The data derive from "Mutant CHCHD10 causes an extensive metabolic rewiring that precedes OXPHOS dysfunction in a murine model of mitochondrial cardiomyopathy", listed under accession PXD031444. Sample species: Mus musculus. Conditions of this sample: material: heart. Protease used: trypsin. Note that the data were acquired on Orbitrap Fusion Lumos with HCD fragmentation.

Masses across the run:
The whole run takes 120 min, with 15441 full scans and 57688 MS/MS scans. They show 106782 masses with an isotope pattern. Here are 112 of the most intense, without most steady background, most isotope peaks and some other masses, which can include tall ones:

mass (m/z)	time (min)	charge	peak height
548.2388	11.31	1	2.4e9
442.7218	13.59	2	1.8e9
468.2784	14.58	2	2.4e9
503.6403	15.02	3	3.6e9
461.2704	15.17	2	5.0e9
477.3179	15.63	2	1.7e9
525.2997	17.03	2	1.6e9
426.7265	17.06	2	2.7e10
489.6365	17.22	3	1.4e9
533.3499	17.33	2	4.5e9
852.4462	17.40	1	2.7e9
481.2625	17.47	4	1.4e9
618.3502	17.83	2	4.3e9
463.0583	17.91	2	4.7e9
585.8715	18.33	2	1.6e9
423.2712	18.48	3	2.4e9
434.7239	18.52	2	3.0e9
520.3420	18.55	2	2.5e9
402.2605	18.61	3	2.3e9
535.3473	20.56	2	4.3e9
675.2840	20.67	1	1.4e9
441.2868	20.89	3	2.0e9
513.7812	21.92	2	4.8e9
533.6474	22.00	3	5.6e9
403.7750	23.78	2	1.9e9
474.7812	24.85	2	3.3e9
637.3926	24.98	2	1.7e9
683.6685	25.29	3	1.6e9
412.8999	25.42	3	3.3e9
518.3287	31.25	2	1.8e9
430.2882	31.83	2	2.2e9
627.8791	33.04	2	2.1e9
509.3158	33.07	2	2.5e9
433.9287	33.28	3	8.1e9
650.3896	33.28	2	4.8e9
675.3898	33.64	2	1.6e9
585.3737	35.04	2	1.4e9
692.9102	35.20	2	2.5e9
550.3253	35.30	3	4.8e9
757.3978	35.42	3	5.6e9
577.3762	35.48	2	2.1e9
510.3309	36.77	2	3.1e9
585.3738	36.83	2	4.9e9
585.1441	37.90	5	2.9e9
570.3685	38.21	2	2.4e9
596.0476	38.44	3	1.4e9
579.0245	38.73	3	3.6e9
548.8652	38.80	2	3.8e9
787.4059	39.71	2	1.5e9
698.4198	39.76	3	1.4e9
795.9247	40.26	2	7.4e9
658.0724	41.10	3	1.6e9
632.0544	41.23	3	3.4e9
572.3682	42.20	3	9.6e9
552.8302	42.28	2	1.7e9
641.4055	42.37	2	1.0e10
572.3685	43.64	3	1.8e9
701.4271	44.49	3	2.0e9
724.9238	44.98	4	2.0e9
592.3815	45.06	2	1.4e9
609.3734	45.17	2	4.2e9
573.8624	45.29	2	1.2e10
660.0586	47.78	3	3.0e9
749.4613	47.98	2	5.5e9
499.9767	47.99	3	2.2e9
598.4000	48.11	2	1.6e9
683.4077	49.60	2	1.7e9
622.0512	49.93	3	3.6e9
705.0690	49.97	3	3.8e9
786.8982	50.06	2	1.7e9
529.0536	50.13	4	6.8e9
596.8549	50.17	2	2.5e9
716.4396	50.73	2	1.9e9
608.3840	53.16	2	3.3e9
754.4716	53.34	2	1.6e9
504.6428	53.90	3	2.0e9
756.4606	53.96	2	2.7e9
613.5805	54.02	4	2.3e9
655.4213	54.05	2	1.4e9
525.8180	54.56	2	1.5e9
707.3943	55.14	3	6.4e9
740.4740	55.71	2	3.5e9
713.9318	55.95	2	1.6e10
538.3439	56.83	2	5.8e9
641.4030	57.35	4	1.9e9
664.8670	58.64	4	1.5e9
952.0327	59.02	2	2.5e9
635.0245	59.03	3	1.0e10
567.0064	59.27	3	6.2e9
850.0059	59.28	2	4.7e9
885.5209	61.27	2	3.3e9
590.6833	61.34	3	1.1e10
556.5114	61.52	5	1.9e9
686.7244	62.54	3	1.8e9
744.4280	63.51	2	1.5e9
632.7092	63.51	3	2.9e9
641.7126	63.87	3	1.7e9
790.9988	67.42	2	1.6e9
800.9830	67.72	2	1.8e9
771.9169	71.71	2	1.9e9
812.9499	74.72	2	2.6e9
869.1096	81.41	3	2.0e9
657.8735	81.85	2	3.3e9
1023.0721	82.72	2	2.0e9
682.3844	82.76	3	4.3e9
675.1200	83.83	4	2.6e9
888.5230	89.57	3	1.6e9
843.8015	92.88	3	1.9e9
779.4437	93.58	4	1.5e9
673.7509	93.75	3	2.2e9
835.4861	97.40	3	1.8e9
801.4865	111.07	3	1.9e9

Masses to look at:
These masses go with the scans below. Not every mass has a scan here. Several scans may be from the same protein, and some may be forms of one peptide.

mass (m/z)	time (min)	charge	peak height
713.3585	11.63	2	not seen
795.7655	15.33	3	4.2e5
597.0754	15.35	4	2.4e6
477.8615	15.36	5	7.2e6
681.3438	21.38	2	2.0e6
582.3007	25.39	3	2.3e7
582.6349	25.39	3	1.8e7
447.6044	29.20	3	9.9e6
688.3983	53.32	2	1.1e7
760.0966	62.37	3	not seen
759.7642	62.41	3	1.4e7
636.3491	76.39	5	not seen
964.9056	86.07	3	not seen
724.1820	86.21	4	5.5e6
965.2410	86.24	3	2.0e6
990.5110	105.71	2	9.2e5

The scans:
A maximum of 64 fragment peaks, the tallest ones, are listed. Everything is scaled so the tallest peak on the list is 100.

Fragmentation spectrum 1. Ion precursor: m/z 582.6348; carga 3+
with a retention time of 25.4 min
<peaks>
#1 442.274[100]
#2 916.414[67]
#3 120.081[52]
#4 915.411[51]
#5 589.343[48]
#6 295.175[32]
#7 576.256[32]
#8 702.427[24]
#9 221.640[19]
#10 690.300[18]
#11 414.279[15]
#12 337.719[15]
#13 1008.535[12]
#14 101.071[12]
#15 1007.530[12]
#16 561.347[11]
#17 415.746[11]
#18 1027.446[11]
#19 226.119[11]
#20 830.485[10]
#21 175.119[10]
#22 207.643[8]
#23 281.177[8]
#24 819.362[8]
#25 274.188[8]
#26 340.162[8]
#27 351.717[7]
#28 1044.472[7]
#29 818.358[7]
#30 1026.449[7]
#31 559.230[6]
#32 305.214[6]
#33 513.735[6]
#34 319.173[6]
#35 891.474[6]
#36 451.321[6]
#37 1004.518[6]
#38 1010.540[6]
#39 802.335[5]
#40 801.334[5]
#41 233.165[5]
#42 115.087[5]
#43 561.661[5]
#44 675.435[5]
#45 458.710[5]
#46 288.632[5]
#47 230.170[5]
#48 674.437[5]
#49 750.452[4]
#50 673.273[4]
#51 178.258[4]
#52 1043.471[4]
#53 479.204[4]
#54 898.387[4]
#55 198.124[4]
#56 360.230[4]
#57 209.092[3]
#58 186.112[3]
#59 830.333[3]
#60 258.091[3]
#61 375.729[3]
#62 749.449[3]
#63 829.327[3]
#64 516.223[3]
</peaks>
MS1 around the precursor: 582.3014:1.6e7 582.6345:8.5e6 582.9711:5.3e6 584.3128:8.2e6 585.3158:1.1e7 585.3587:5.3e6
Peak labels: y1 = 175.119, y3 = 319.173, y4 = 479.204, y5 = 576.256, y5++ = 288.632, y6 = 690.300, y7 = 818.358, y8 = 915.411, y9 = 1043.471, b1 = 442.274, b1++ = 221.640, b2 = 589.343, b2++ = 295.175, b3 = 702.427, b3++ = 351.717, b4 = 830.485, b4++ = 415.746, y5-NH3 = 559.230, y6-NH3 = 673.273, y7-NH3 = 801.334, y8-NH3 = 898.387, y9-NH3 = 1026.449, a1 = 414.279, a2 = 561.347, a3 = 674.437, QP-CO internal = 198.124, QP internal = 226.119, PC[Carbamidomethyl] internal = 258.091, PQN internal = 340.162, Q immonium = 101.071, F immonium = 120.081, intact tag = 305.214, a3 iso1 = 675.435, y7-NH3 iso1 = 802.335, y7 iso1 = 819.362, y8 iso1 = 916.414, y9-NH3 iso1 = 1027.446, y9 iso1 = 1044.472
Likeliest peptide: [TMTpro]-HFIQPQNPC[Carbamidomethyl]GSR selected as M+1 - 99%
Source protein: Myotilin (Myot, Q9JIF9)

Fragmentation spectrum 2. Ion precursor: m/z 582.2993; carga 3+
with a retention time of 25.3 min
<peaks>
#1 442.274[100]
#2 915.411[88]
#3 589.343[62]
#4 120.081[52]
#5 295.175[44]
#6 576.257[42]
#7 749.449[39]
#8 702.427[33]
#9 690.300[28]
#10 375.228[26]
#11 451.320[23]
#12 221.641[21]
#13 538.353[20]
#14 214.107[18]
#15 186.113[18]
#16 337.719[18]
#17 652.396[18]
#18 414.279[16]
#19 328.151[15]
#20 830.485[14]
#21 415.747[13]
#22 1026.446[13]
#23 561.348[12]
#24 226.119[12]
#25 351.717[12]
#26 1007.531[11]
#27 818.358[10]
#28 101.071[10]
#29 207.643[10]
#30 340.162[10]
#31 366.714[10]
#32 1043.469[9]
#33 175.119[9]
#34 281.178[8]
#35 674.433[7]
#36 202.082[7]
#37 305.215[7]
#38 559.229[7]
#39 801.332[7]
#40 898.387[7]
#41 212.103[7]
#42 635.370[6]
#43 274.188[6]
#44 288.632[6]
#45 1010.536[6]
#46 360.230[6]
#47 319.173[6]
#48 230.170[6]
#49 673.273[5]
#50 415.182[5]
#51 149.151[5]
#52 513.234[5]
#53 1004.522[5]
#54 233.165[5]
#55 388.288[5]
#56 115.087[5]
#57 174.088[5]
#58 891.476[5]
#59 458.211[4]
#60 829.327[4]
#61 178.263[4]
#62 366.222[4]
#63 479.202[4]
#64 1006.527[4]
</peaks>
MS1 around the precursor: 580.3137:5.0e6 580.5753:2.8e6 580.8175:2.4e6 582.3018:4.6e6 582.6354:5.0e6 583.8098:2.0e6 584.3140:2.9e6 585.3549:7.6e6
Peak labels: y1 = 175.119, y3 = 319.173, y4 = 479.202, y5 = 576.257, y5++ = 288.632, y6 = 690.300, y7 = 818.358, y8 = 915.411, y8++ = 458.211, y9 = 1043.469, b1 = 442.274, b1++ = 221.641, b2 = 589.343, b2++ = 295.175, b3 = 702.427, b3++ = 351.717, b4 = 830.485, b4++ = 415.747, y5-NH3 = 559.229, y6-NH3 = 673.273, y7-NH3 = 801.332, y8-NH3 = 898.387, y9-NH3 = 1026.446, y9-H2O++ = 513.234, a1 = 414.279, a2 = 561.348, a3 = 674.433, NP internal = 212.103, QP internal = 226.119, PQN internal = 340.162, Q immonium = 101.071, F immonium = 120.081, intact tag = 305.215
Likeliest peptide: [TMTpro]-HFIQPQNPC[Carbamidomethyl]GSR - 99%
Source protein: Myotilin (Myot, Q9JIF9)

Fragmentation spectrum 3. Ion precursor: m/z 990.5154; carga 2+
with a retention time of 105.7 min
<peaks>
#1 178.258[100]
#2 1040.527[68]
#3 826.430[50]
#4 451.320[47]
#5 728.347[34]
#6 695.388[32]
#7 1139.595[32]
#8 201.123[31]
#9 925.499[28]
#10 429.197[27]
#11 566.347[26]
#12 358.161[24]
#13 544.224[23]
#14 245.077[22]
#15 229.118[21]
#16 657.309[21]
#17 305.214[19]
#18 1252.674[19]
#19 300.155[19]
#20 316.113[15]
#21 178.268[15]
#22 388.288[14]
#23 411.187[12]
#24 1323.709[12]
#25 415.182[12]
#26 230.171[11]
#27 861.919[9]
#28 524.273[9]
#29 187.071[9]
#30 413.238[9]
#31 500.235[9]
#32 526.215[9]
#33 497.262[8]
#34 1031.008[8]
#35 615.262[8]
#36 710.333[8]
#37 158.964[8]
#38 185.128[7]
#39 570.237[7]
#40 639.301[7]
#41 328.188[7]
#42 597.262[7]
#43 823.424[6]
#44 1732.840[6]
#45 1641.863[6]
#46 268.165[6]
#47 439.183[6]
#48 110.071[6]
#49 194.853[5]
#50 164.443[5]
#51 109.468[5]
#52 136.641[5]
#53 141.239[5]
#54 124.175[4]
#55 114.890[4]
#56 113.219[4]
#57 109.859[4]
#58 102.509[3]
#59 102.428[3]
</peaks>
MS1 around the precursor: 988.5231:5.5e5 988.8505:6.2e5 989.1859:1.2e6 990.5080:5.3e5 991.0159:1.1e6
Peak labels: y1 = 451.320, y2 = 566.347, y3 = 695.388, y4 = 826.430, y5 = 925.499, y6 = 1040.527, y7 = 1139.595, y8 = 1252.674, y9 = 1323.709, b2 = 229.118, b3 = 300.155, b4 = 415.182, b5 = 544.224, b6 = 657.309, b7 = 728.347, b5-H2O = 526.215, b6-H2O = 639.301, b7-H2O = 710.333, b8-H2O = 823.424, a2 = 201.123, LA internal = 185.128, AD internal = 187.071, DE internal = 245.077, ADE internal = 316.113, LVD internal = 328.188, DEL internal = 358.161, LADE internal = 429.197, intact tag = 305.214
Likeliest peptide: DLADELALVDVMEDK[TMTpro] - 99%
Source protein: L-lactate dehydrogenase A chain (Ldha, P06151)

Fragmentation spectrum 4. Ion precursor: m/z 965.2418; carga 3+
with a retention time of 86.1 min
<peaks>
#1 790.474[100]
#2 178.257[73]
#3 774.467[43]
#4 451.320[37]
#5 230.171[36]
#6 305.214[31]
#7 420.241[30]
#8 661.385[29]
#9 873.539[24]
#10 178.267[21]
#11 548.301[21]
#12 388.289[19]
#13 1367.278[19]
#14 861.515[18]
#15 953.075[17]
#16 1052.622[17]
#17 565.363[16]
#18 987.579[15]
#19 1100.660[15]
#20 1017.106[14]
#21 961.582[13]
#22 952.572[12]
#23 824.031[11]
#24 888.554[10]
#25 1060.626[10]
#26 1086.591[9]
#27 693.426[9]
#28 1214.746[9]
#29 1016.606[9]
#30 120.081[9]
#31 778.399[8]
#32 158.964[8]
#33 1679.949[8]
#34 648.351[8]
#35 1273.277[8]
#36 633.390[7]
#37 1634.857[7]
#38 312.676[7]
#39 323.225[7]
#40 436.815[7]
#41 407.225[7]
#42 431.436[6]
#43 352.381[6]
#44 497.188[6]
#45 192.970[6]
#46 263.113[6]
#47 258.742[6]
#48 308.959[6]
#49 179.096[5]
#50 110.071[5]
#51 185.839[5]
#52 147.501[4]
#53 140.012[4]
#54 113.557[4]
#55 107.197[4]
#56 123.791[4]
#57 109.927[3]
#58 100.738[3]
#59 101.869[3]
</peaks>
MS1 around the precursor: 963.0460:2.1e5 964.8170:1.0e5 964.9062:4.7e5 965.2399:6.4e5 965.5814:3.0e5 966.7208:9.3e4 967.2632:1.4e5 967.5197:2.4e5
Peak labels: y1 = 451.320, y2 = 565.363, y3 = 693.426, y4 = 790.474, y5 = 861.515, y9 = 1679.949, b1 = 420.241, b2 = 548.301, b3 = 661.385, b4 = 774.467, b5 = 873.539, b6 = 987.579, b7 = 1100.660, b11++ = 952.572, b12++ = 1016.606, a3 = 633.390, intact tag = 305.214, b11++ iso1 = 953.075, b12++ iso1 = 1017.106
Likeliest peptide: [TMTpro]-DQLIVNLLK[TMTpro]EEQAPQNK[TMTpro] selected as M+1 - 80%; alternatively [TMTpro]-DQLIVDLLK[TMTpro]EEQAPQNK[TMTpro] - 5%
More than one peptide fits the precursor and some of the fragments.
Source protein: L-lactate dehydrogenase A chain (Ldha, P06151), if the peptide is right

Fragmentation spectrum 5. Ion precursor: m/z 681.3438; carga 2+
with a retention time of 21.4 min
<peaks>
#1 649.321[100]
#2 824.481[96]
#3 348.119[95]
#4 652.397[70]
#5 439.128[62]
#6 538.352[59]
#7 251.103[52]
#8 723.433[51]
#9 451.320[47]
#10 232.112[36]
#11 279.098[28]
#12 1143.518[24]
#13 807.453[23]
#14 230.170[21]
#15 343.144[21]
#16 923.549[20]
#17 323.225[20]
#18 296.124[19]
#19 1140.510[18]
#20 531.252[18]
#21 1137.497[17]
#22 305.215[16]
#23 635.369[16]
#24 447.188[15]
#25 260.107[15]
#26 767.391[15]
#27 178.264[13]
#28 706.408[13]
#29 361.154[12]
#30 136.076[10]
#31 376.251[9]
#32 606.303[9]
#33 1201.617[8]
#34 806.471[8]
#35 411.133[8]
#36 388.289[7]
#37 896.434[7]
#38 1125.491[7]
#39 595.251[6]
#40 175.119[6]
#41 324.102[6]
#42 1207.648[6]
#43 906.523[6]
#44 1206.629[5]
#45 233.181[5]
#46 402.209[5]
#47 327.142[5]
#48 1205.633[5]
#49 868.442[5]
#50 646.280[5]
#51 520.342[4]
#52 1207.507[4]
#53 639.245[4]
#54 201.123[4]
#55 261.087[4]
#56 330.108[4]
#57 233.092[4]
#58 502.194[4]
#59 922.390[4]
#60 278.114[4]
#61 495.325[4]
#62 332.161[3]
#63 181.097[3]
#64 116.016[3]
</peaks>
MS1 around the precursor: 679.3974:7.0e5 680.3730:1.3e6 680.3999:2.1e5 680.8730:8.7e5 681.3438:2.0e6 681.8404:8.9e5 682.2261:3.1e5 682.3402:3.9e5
Peak labels: y1 = 451.320, y2 = 538.352, y3 = 652.397, y4 = 723.433, y5 = 824.481, y6 = 923.549, b2 = 279.098, b3 = 439.128, b5 = 639.245, y2-H2O = 520.342, y3-NH3 = 635.369, y4-NH3 = 706.408, y5-H2O = 806.471, y5-NH3 = 807.453, y6-NH3 = 906.523, b2-H2O = 261.087, a2 = 251.103, a3 = 411.133, VT internal = 201.123, C[Carbamidomethyl]V-CO internal = 232.112, C[Carbamidomethyl]V internal = 260.107, YC[Carbamidomethyl] internal = 324.102, C[Carbamidomethyl]VT-H2O internal = 343.144, C[Carbamidomethyl]VT internal = 361.154, Y immonium = 136.076, intact tag = 305.215
Likeliest peptide: DYC[Carbamidomethyl]VTANSK[TMTpro] - 90%
Source protein: L-lactate dehydrogenase A chain (Ldha, P06151)

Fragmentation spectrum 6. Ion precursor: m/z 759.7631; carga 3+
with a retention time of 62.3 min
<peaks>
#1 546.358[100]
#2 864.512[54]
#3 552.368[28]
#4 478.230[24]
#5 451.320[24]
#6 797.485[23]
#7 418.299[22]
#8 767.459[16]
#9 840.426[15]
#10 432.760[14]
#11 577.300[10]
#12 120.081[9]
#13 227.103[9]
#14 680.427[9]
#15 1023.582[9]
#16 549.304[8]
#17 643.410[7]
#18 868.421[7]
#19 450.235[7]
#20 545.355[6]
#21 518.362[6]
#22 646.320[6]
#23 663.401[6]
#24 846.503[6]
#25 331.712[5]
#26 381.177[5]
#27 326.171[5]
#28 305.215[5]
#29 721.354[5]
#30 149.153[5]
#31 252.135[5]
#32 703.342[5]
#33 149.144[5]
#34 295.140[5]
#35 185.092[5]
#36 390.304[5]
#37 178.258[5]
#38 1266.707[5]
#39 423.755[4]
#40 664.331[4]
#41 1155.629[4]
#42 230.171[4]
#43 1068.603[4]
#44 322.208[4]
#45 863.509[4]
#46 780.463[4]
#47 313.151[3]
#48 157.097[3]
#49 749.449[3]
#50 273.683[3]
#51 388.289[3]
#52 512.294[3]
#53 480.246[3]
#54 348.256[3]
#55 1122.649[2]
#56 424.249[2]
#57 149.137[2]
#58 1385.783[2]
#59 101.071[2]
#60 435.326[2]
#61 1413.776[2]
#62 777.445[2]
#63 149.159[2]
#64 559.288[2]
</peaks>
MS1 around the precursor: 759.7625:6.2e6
Peak labels: y1 = 451.320, y2 = 552.368, y3 = 680.427, y4 = 767.459, y5 = 864.512, y5++ = 432.760, y7 = 1068.603, y8 = 1155.629, b1 = 418.299, b2 = 546.358, b3 = 643.410, b5 = 797.485, b7 = 1023.582, b8 = 1122.649, b10 = 1266.707, b11 = 1413.776, y3-NH3 = 663.401, y3-H2O++ = 331.712, y4-H2O = 749.449, y5-H2O = 846.503, y5-H2O++ = 423.755, y5-NH3++ = 424.249, b5-NH3 = 780.463, a1 = 390.304, a2 = 518.362, a11 = 1385.783, PS-CO internal = 157.097, PS internal = 185.092, PE internal = 227.103, PPG internal = 252.135, PSQ-H2O internal = 295.140, PSQ internal = 313.151, PEV internal = 326.171, PGPE internal = 381.177, PPGPE internal = 478.230, PGPEV internal = 480.246, PPGPEV internal = 577.300, Q immonium = 101.071, F immonium = 120.081, intact tag = 305.215
Likeliest peptide: [TMTpro]-LQPPGPEVSGFPSQTK[TMTpro] - 99%
Source protein: Myotilin (Myot, Q9JIF9)

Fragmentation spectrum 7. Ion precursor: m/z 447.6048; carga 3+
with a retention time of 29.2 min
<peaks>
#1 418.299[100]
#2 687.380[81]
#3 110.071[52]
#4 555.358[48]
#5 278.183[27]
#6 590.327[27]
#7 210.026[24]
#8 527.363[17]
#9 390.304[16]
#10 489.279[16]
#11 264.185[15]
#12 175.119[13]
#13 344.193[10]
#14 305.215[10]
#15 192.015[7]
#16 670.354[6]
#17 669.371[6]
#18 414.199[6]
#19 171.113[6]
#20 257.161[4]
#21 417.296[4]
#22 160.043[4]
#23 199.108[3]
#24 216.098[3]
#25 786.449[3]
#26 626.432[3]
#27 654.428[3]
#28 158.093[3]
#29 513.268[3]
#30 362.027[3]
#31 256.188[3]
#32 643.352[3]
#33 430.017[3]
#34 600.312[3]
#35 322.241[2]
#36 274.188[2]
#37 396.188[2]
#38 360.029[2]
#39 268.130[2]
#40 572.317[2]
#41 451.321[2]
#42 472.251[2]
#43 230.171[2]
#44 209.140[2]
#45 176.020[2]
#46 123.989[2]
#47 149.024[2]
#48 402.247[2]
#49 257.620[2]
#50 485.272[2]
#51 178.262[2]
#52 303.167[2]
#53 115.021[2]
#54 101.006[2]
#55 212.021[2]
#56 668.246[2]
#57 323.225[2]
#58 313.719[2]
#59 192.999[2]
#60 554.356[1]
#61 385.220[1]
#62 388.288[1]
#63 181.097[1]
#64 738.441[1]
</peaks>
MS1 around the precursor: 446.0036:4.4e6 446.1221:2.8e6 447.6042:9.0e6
Peak labels: y1 = 175.119, y2 = 274.188, y3 = 402.247, y4 = 489.279, y5 = 590.327, y6 = 687.380, y6++ = 344.193, y7 = 786.449, b1 = 418.299, b2 = 555.358, b2++ = 278.183, b3 = 654.428, y1-NH3 = 158.093, y2-NH3 = 257.161, y3-NH3 = 385.220, y4-NH3 = 472.251, y5-H2O = 572.317, y6-H2O = 669.371, y6-NH3 = 670.354, a1 = 390.304, a2 = 527.363, a3 = 626.432, PT-CO internal = 171.113, PT-H2O internal = 181.097, PT internal = 199.108, SQ internal = 216.098, PTSQ internal = 414.199, PTSQV internal = 513.268, H immonium = 110.071, intact tag = 305.215
Likeliest peptide: [TMTpro]-LHVPTSQVR - 99%
Source protein: Myotilin (Myot, Q9JIF9)

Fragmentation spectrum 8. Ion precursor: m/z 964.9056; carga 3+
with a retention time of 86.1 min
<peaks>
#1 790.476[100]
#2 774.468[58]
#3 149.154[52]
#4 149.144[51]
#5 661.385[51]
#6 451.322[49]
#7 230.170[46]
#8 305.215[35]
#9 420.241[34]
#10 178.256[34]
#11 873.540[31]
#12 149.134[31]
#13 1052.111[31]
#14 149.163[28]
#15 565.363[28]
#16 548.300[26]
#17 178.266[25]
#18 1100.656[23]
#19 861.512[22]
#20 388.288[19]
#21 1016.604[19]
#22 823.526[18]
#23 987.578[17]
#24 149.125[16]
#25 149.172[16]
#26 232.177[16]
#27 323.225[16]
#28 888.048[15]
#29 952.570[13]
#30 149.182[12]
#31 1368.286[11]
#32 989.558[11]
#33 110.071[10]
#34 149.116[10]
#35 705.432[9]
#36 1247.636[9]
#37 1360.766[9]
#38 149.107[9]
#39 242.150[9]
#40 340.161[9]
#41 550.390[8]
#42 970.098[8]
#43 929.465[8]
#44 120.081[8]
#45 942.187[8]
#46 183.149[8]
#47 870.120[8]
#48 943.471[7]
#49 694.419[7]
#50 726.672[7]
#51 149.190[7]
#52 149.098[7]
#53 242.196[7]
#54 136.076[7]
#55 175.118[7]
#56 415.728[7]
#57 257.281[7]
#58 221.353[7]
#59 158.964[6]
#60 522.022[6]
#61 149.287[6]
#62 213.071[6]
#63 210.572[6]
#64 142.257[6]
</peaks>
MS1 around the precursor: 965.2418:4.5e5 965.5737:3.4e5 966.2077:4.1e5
Peak labels: y1 = 451.322, y2 = 565.363, y4 = 790.476, y5 = 861.512, y6 = 989.558, y8 = 1247.636, b1 = 420.241, b2 = 548.300, b3 = 661.385, b4 = 774.468, b5 = 873.540, b6 = 987.578, b7 = 1100.656, b9++ = 823.526, b10++ = 888.048, b11++ = 952.570, b12++ = 1016.604, b13++ = 1052.111, QL internal = 242.150, PQN internal = 340.161, intact tag = 305.215
Likeliest peptide: [TMTpro]-DQLIVNLLK[TMTpro]EEQAPQNK[TMTpro] - 99%
Source protein: L-lactate dehydrogenase A chain (Ldha, P06151)

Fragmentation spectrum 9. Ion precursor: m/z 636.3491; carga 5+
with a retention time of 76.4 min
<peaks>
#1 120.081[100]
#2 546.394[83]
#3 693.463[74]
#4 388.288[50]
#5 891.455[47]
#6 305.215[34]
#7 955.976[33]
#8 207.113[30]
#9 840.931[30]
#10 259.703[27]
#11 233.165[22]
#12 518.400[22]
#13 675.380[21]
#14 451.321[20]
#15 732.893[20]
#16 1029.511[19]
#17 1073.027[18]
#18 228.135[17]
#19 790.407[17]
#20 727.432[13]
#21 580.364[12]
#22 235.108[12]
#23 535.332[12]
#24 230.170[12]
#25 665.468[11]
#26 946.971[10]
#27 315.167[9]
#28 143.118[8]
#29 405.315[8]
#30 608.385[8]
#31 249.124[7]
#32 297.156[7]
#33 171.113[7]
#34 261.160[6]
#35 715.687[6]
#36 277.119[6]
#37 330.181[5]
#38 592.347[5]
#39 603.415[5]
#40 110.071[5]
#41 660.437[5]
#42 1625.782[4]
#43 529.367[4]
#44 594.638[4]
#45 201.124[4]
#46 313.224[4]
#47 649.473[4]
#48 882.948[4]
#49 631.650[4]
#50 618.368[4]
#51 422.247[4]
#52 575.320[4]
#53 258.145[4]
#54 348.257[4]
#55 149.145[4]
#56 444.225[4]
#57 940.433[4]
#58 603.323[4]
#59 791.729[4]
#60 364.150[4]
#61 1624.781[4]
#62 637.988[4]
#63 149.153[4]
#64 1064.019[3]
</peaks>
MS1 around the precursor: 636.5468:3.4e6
Peak labels: y1 = 451.321, y2 = 580.364, y3 = 727.432, y6++ = 575.320, y8++ = 675.380, y9++ = 732.893, y10++ = 790.407, y11++ = 840.931, y12++ = 891.455, y12+++ = 594.638, y13++ = 955.976, y14++ = 1029.511, y15++ = 1073.027, y15+++ = 715.687, b2 = 546.394, b3 = 693.463, y12-NH3++ = 882.948, y13-H2O++ = 946.971, y15-H2O++ = 1064.019, b2-NH3 = 529.367, a1 = 405.315, a2 = 518.400, a3 = 665.468, IG-CO internal = 143.118, IG internal = 171.113, LS internal = 201.124, SF-CO internal = 207.113, IGG internal = 228.135, LF-CO internal = 233.165, SF internal = 235.108, FE-CO internal = 249.124, GLS internal = 258.145, LF internal = 261.160, FE internal = 277.119, GGLS internal = 315.167, SFE internal = 364.150, H immonium = 110.071, F immonium = 120.081, intact tag = 305.215
Likeliest peptide: K[TMTpro]LFIGGLSFETTDDSLREHFEK[TMTpro] - 99%
Source protein: Heterogeneous nuclear ribonucleoprotein A3 (Hnrnpa3, Q8BG05)

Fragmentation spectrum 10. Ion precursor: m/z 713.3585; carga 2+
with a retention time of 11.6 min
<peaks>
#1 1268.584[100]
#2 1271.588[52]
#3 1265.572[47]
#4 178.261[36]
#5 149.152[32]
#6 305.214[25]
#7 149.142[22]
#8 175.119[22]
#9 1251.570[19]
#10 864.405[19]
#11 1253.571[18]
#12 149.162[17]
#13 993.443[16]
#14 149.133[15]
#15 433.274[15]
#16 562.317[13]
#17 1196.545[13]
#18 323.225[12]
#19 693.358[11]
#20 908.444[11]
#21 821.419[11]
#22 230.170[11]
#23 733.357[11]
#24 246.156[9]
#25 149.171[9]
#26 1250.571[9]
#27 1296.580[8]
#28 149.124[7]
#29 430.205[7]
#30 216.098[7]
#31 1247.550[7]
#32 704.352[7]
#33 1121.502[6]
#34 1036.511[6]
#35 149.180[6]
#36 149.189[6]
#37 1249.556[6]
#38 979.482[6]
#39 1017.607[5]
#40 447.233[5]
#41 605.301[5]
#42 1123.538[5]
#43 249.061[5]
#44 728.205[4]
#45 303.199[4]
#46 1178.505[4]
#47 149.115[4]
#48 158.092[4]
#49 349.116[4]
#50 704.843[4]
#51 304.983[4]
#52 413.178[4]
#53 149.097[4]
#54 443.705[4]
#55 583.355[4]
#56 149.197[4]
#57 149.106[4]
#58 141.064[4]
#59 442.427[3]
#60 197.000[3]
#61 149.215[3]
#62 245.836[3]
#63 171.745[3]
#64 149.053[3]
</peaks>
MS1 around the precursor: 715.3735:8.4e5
Peak labels: y1 = 175.119, y4 = 447.233, y6 = 605.301, y7 = 733.357, y8 = 864.405, y9 = 993.443, b1 = 433.274, b2 = 562.317, b3 = 693.358, b4 = 821.419, b5 = 908.444, b6 = 979.482, b7 = 1036.511, b8 = 1123.538, y1-NH3 = 158.092, y4-NH3 = 430.205, p-H2O++ = 704.352, p-NH3++ = 704.843, SAG internal = 216.098, intact tag = 305.214
Likeliest peptide: [TMTpro]-QEMQSAGSQR - 99%
Source protein: Heterogeneous nuclear ribonucleoprotein A3 (Hnrnpa3, Q8BG05)

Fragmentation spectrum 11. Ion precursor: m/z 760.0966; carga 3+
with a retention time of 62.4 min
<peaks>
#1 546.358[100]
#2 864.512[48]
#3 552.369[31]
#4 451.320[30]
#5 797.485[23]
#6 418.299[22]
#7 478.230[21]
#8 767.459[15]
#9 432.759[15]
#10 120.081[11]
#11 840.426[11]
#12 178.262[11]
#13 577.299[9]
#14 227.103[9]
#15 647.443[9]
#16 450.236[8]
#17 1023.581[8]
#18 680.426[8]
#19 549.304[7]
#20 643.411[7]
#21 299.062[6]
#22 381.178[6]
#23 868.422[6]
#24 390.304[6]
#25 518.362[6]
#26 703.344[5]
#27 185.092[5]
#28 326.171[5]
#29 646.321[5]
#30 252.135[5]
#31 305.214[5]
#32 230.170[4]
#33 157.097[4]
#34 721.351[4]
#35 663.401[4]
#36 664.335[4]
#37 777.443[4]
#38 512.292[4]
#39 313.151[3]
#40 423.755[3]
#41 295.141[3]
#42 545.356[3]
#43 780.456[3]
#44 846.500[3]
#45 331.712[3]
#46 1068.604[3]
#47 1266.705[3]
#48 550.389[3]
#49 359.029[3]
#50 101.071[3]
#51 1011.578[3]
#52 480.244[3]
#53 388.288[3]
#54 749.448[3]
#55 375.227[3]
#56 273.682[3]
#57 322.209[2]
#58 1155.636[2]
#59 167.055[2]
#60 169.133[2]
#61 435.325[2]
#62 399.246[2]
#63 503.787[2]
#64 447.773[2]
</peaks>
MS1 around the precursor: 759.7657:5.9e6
Peak labels: y1 = 451.320, y2 = 552.369, y3 = 680.426, y4 = 767.459, y5 = 864.512, y5++ = 432.759, y6 = 1011.578, y7 = 1068.604, y8 = 1155.636, b1 = 418.299, b2 = 546.358, b3 = 643.411, b5 = 797.485, b7 = 1023.581, b10 = 1266.705, y3-NH3 = 663.401, y3-H2O++ = 331.712, y4-H2O = 749.448, y4-H2O++ = 375.227, y5-H2O = 846.500, y5-H2O++ = 423.755, b5-NH3 = 780.456, a1 = 390.304, a2 = 518.362, PS-CO internal = 157.097, PS internal = 185.092, PE internal = 227.103, PPG internal = 252.135, PSQ-H2O internal = 295.141, PSQ internal = 313.151, PEV internal = 326.171, PGPE internal = 381.178, PPGPE internal = 478.230, PGPEV internal = 480.244, PPGPEV internal = 577.299, Q immonium = 101.071, F immonium = 120.081, intact tag = 305.214
Likeliest peptide: [TMTpro]-LQPPGPEVSGFPSQTK[TMTpro] selected as M+1 - 99%
Source protein: Myotilin (Myot, Q9JIF9)

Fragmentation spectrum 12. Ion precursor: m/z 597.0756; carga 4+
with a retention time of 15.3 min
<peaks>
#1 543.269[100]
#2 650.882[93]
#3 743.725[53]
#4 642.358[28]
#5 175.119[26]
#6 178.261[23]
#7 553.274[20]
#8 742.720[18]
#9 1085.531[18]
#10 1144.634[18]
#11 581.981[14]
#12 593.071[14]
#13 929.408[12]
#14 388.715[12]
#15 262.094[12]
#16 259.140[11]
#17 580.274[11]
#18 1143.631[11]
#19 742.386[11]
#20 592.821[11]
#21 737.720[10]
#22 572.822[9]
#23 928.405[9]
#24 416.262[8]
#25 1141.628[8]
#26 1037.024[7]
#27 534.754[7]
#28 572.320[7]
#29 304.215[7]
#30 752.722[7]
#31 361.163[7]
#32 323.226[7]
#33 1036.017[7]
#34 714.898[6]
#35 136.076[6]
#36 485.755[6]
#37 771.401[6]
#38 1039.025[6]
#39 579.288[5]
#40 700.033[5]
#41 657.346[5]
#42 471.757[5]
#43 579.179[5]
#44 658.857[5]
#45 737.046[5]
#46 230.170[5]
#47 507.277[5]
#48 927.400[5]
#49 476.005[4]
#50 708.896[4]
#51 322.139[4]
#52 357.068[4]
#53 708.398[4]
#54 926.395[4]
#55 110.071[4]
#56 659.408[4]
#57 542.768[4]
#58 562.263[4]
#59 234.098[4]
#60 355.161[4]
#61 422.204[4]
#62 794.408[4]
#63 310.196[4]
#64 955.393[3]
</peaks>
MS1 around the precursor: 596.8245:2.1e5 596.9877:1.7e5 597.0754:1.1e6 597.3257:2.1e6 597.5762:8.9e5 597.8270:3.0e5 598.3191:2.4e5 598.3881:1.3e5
Peak labels: y1 = 175.119, y3 = 416.262, y5 = 642.358, y6 = 771.401, y8++ = 650.882, y9++ = 708.398, b4++ = 388.715, b6++ = 485.755, b7 = 1085.531, b7++ = 543.269, b10+++ = 581.981, b12+++ = 657.346, b13+++ = 700.033, b7-NH3++ = 534.754, p-NH3++++ = 592.821, PEQ internal = 355.161, PK[TMTpro]E internal = 659.408, H immonium = 110.071, p-NH3++++ iso1 = 593.071, y9++ iso1 = 708.896
Likeliest peptide: [TMTpro]-RGEEGHDPK[TMTpro]EPEQLR - 99%
Source protein: Heterogeneous nuclear ribonucleoprotein A3 (Hnrnpa3, Q8BG05)

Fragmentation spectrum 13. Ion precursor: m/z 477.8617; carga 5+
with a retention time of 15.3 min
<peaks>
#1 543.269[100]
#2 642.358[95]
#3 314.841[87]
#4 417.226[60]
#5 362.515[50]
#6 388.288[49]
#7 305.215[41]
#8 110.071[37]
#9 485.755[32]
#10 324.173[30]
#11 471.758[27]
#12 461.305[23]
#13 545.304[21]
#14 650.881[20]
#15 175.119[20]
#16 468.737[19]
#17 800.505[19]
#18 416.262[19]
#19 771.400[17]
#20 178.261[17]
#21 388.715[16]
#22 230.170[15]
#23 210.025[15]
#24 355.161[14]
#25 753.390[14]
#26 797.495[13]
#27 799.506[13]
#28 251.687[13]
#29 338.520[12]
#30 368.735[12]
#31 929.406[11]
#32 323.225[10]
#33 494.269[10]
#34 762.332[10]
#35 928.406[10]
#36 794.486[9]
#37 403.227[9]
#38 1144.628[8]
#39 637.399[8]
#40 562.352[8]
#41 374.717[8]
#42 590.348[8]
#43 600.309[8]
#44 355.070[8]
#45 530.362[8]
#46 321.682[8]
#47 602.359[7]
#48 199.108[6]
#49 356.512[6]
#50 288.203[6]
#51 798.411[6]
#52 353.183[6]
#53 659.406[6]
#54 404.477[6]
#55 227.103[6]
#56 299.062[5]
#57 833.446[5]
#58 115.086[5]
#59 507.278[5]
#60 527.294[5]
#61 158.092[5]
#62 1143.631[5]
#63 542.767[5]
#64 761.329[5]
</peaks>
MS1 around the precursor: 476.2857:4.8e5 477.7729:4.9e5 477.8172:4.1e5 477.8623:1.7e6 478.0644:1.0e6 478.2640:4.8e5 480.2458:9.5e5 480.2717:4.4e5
The same neutral mass as scan 12, at another charge and at about the same time. The peaks in common include scan 12's b4++, b6++, b7++, y1, y3, y5, y6 and y8++.
Peak labels: y1 = 175.119, y2 = 288.203, y3 = 416.262, y4 = 545.304, y5 = 642.358, y5++ = 321.682, y6 = 771.400, y7++ = 602.359, y8++ = 650.881, b4++ = 388.715, b5 = 833.446, b5++ = 417.226, b6++ = 485.755, b6+++ = 324.173, b7++ = 543.269, b7+++ = 362.515, y1-NH3 = 158.092, y4-H2O = 527.294, y6-H2O = 753.390, EP-CO internal = 199.108, EP internal = 227.103, PEQ internal = 355.161, PK[TMTpro] internal = 530.362, K[TMTpro]E internal = 562.352, PK[TMTpro]E internal = 659.406, H immonium = 110.071, intact tag = 305.215
Likeliest peptide: [TMTpro]-RGEEGHDPK[TMTpro]EPEQLR - 99%
Source protein: Heterogeneous nuclear ribonucleoprotein A3 (Hnrnpa3, Q8BG05)

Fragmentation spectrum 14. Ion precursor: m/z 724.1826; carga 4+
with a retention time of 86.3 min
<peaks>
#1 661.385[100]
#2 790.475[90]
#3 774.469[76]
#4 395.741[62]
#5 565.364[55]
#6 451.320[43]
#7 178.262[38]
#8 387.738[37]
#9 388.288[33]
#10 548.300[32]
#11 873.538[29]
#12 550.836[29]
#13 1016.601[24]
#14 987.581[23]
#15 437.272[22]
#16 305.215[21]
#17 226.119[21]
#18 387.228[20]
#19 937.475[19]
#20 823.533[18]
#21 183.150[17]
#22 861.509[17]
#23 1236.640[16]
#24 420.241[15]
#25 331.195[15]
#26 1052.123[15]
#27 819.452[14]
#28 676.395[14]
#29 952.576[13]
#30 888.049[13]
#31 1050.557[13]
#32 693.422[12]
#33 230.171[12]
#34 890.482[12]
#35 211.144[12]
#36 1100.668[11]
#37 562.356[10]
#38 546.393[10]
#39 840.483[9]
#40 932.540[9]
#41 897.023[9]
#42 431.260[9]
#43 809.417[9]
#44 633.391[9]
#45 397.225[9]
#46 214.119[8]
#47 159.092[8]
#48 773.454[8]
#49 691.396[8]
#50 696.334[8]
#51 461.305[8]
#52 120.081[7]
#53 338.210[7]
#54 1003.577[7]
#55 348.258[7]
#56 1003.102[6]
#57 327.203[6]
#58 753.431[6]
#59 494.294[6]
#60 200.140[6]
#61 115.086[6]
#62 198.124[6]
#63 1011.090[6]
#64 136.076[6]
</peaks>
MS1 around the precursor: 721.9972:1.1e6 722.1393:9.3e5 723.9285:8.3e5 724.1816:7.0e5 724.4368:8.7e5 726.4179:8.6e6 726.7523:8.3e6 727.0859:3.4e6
Peak labels: y1 = 451.320, y2 = 565.364, y3 = 693.422, y4 = 790.475, y4++ = 395.741, y5 = 861.509, y5++ = 431.260, y9++ = 840.483, y10++ = 897.023, b1 = 420.241, b2 = 548.300, b3 = 661.385, b4 = 774.469, b5 = 873.538, b6 = 987.581, b7 = 1100.668, b9++ = 823.533, b10++ = 888.049, b11++ = 952.576, b12++ = 1016.601, b13++ = 1052.123, y3-NH3 = 676.395, y4-NH3 = 773.454, y4-NH3++ = 387.228, a3 = 633.391, PQ-CO internal = 198.124, VN internal = 214.119, PQ internal = 226.119, IVN internal = 327.203, LK[TMTpro] internal = 546.393, K[TMTpro]E internal = 562.356, K[TMTpro]EE internal = 691.396, K[TMTpro]EEQ internal = 819.452, intact tag = 305.215
Likeliest peptide: [TMTpro]-DQLIVNLLK[TMTpro]EEQAPQNK[TMTpro] selected as M+1 - 90%
Source protein: L-lactate dehydrogenase A chain (Ldha, P06151)

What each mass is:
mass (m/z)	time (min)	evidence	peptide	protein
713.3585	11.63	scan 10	[TMTpro]-QEMQSAGSQR	Hnrnpa3
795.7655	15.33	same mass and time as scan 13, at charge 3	[TMTpro]-RGEEGHDPK[TMTpro]EPEQLR	Hnrnpa3
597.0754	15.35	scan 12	[TMTpro]-RGEEGHDPK[TMTpro]EPEQLR	Hnrnpa3
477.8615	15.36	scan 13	[TMTpro]-RGEEGHDPK[TMTpro]EPEQLR	Hnrnpa3
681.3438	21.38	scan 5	DYC[Carbamidomethyl]VTANSK[TMTpro]	Ldha
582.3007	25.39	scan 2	[TMTpro]-HFIQPQNPC[Carbamidomethyl]GSR	Myot
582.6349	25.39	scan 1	[TMTpro]-HFIQPQNPC[Carbamidomethyl]GSR selected as M+1	Myot
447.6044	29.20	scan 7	[TMTpro]-LHVPTSQVR	Myot
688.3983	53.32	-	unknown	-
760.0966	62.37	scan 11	[TMTpro]-LQPPGPEVSGFPSQTK[TMTpro] selected as M+1	Myot
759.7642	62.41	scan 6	[TMTpro]-LQPPGPEVSGFPSQTK[TMTpro]	Myot
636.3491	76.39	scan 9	K[TMTpro]LFIGGLSFETTDDSLREHFEK[TMTpro]	Hnrnpa3
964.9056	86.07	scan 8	[TMTpro]-DQLIVNLLK[TMTpro]EEQAPQNK[TMTpro]	Ldha
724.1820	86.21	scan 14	[TMTpro]-DQLIVNLLK[TMTpro]EEQAPQNK[TMTpro] selected as M+1	Ldha
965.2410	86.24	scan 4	[TMTpro]-DQLIVNLLK[TMTpro]EEQAPQNK[TMTpro] selected as M+1 (uncertain)	Ldha, if the peptide is right
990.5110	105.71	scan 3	DLADELALVDVMEDK[TMTpro]	Ldha

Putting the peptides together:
- Scans 1, 2, 6, 7 and 11: 3 peptides of Myotilin (Myot, Q9JIF9). These scans cover residues 9-36 and 218-226 of its 496 residues.
- Scans 3, 5, 8 and 14: 3 peptides of L-lactate dehydrogenase A chain (Ldha, P06151). These scans cover residues 6-22, 43-57 and 82-90 of its 332 residues. Scan 4 may belong here too.
- Scans 9, 10, 12 and 13: 3 peptides of Heterogeneous nuclear ribonucleoprotein A3 (Hnrnpa3, Q8BG05). These scans cover residues 21-57 and 205-214 of its 379 residues.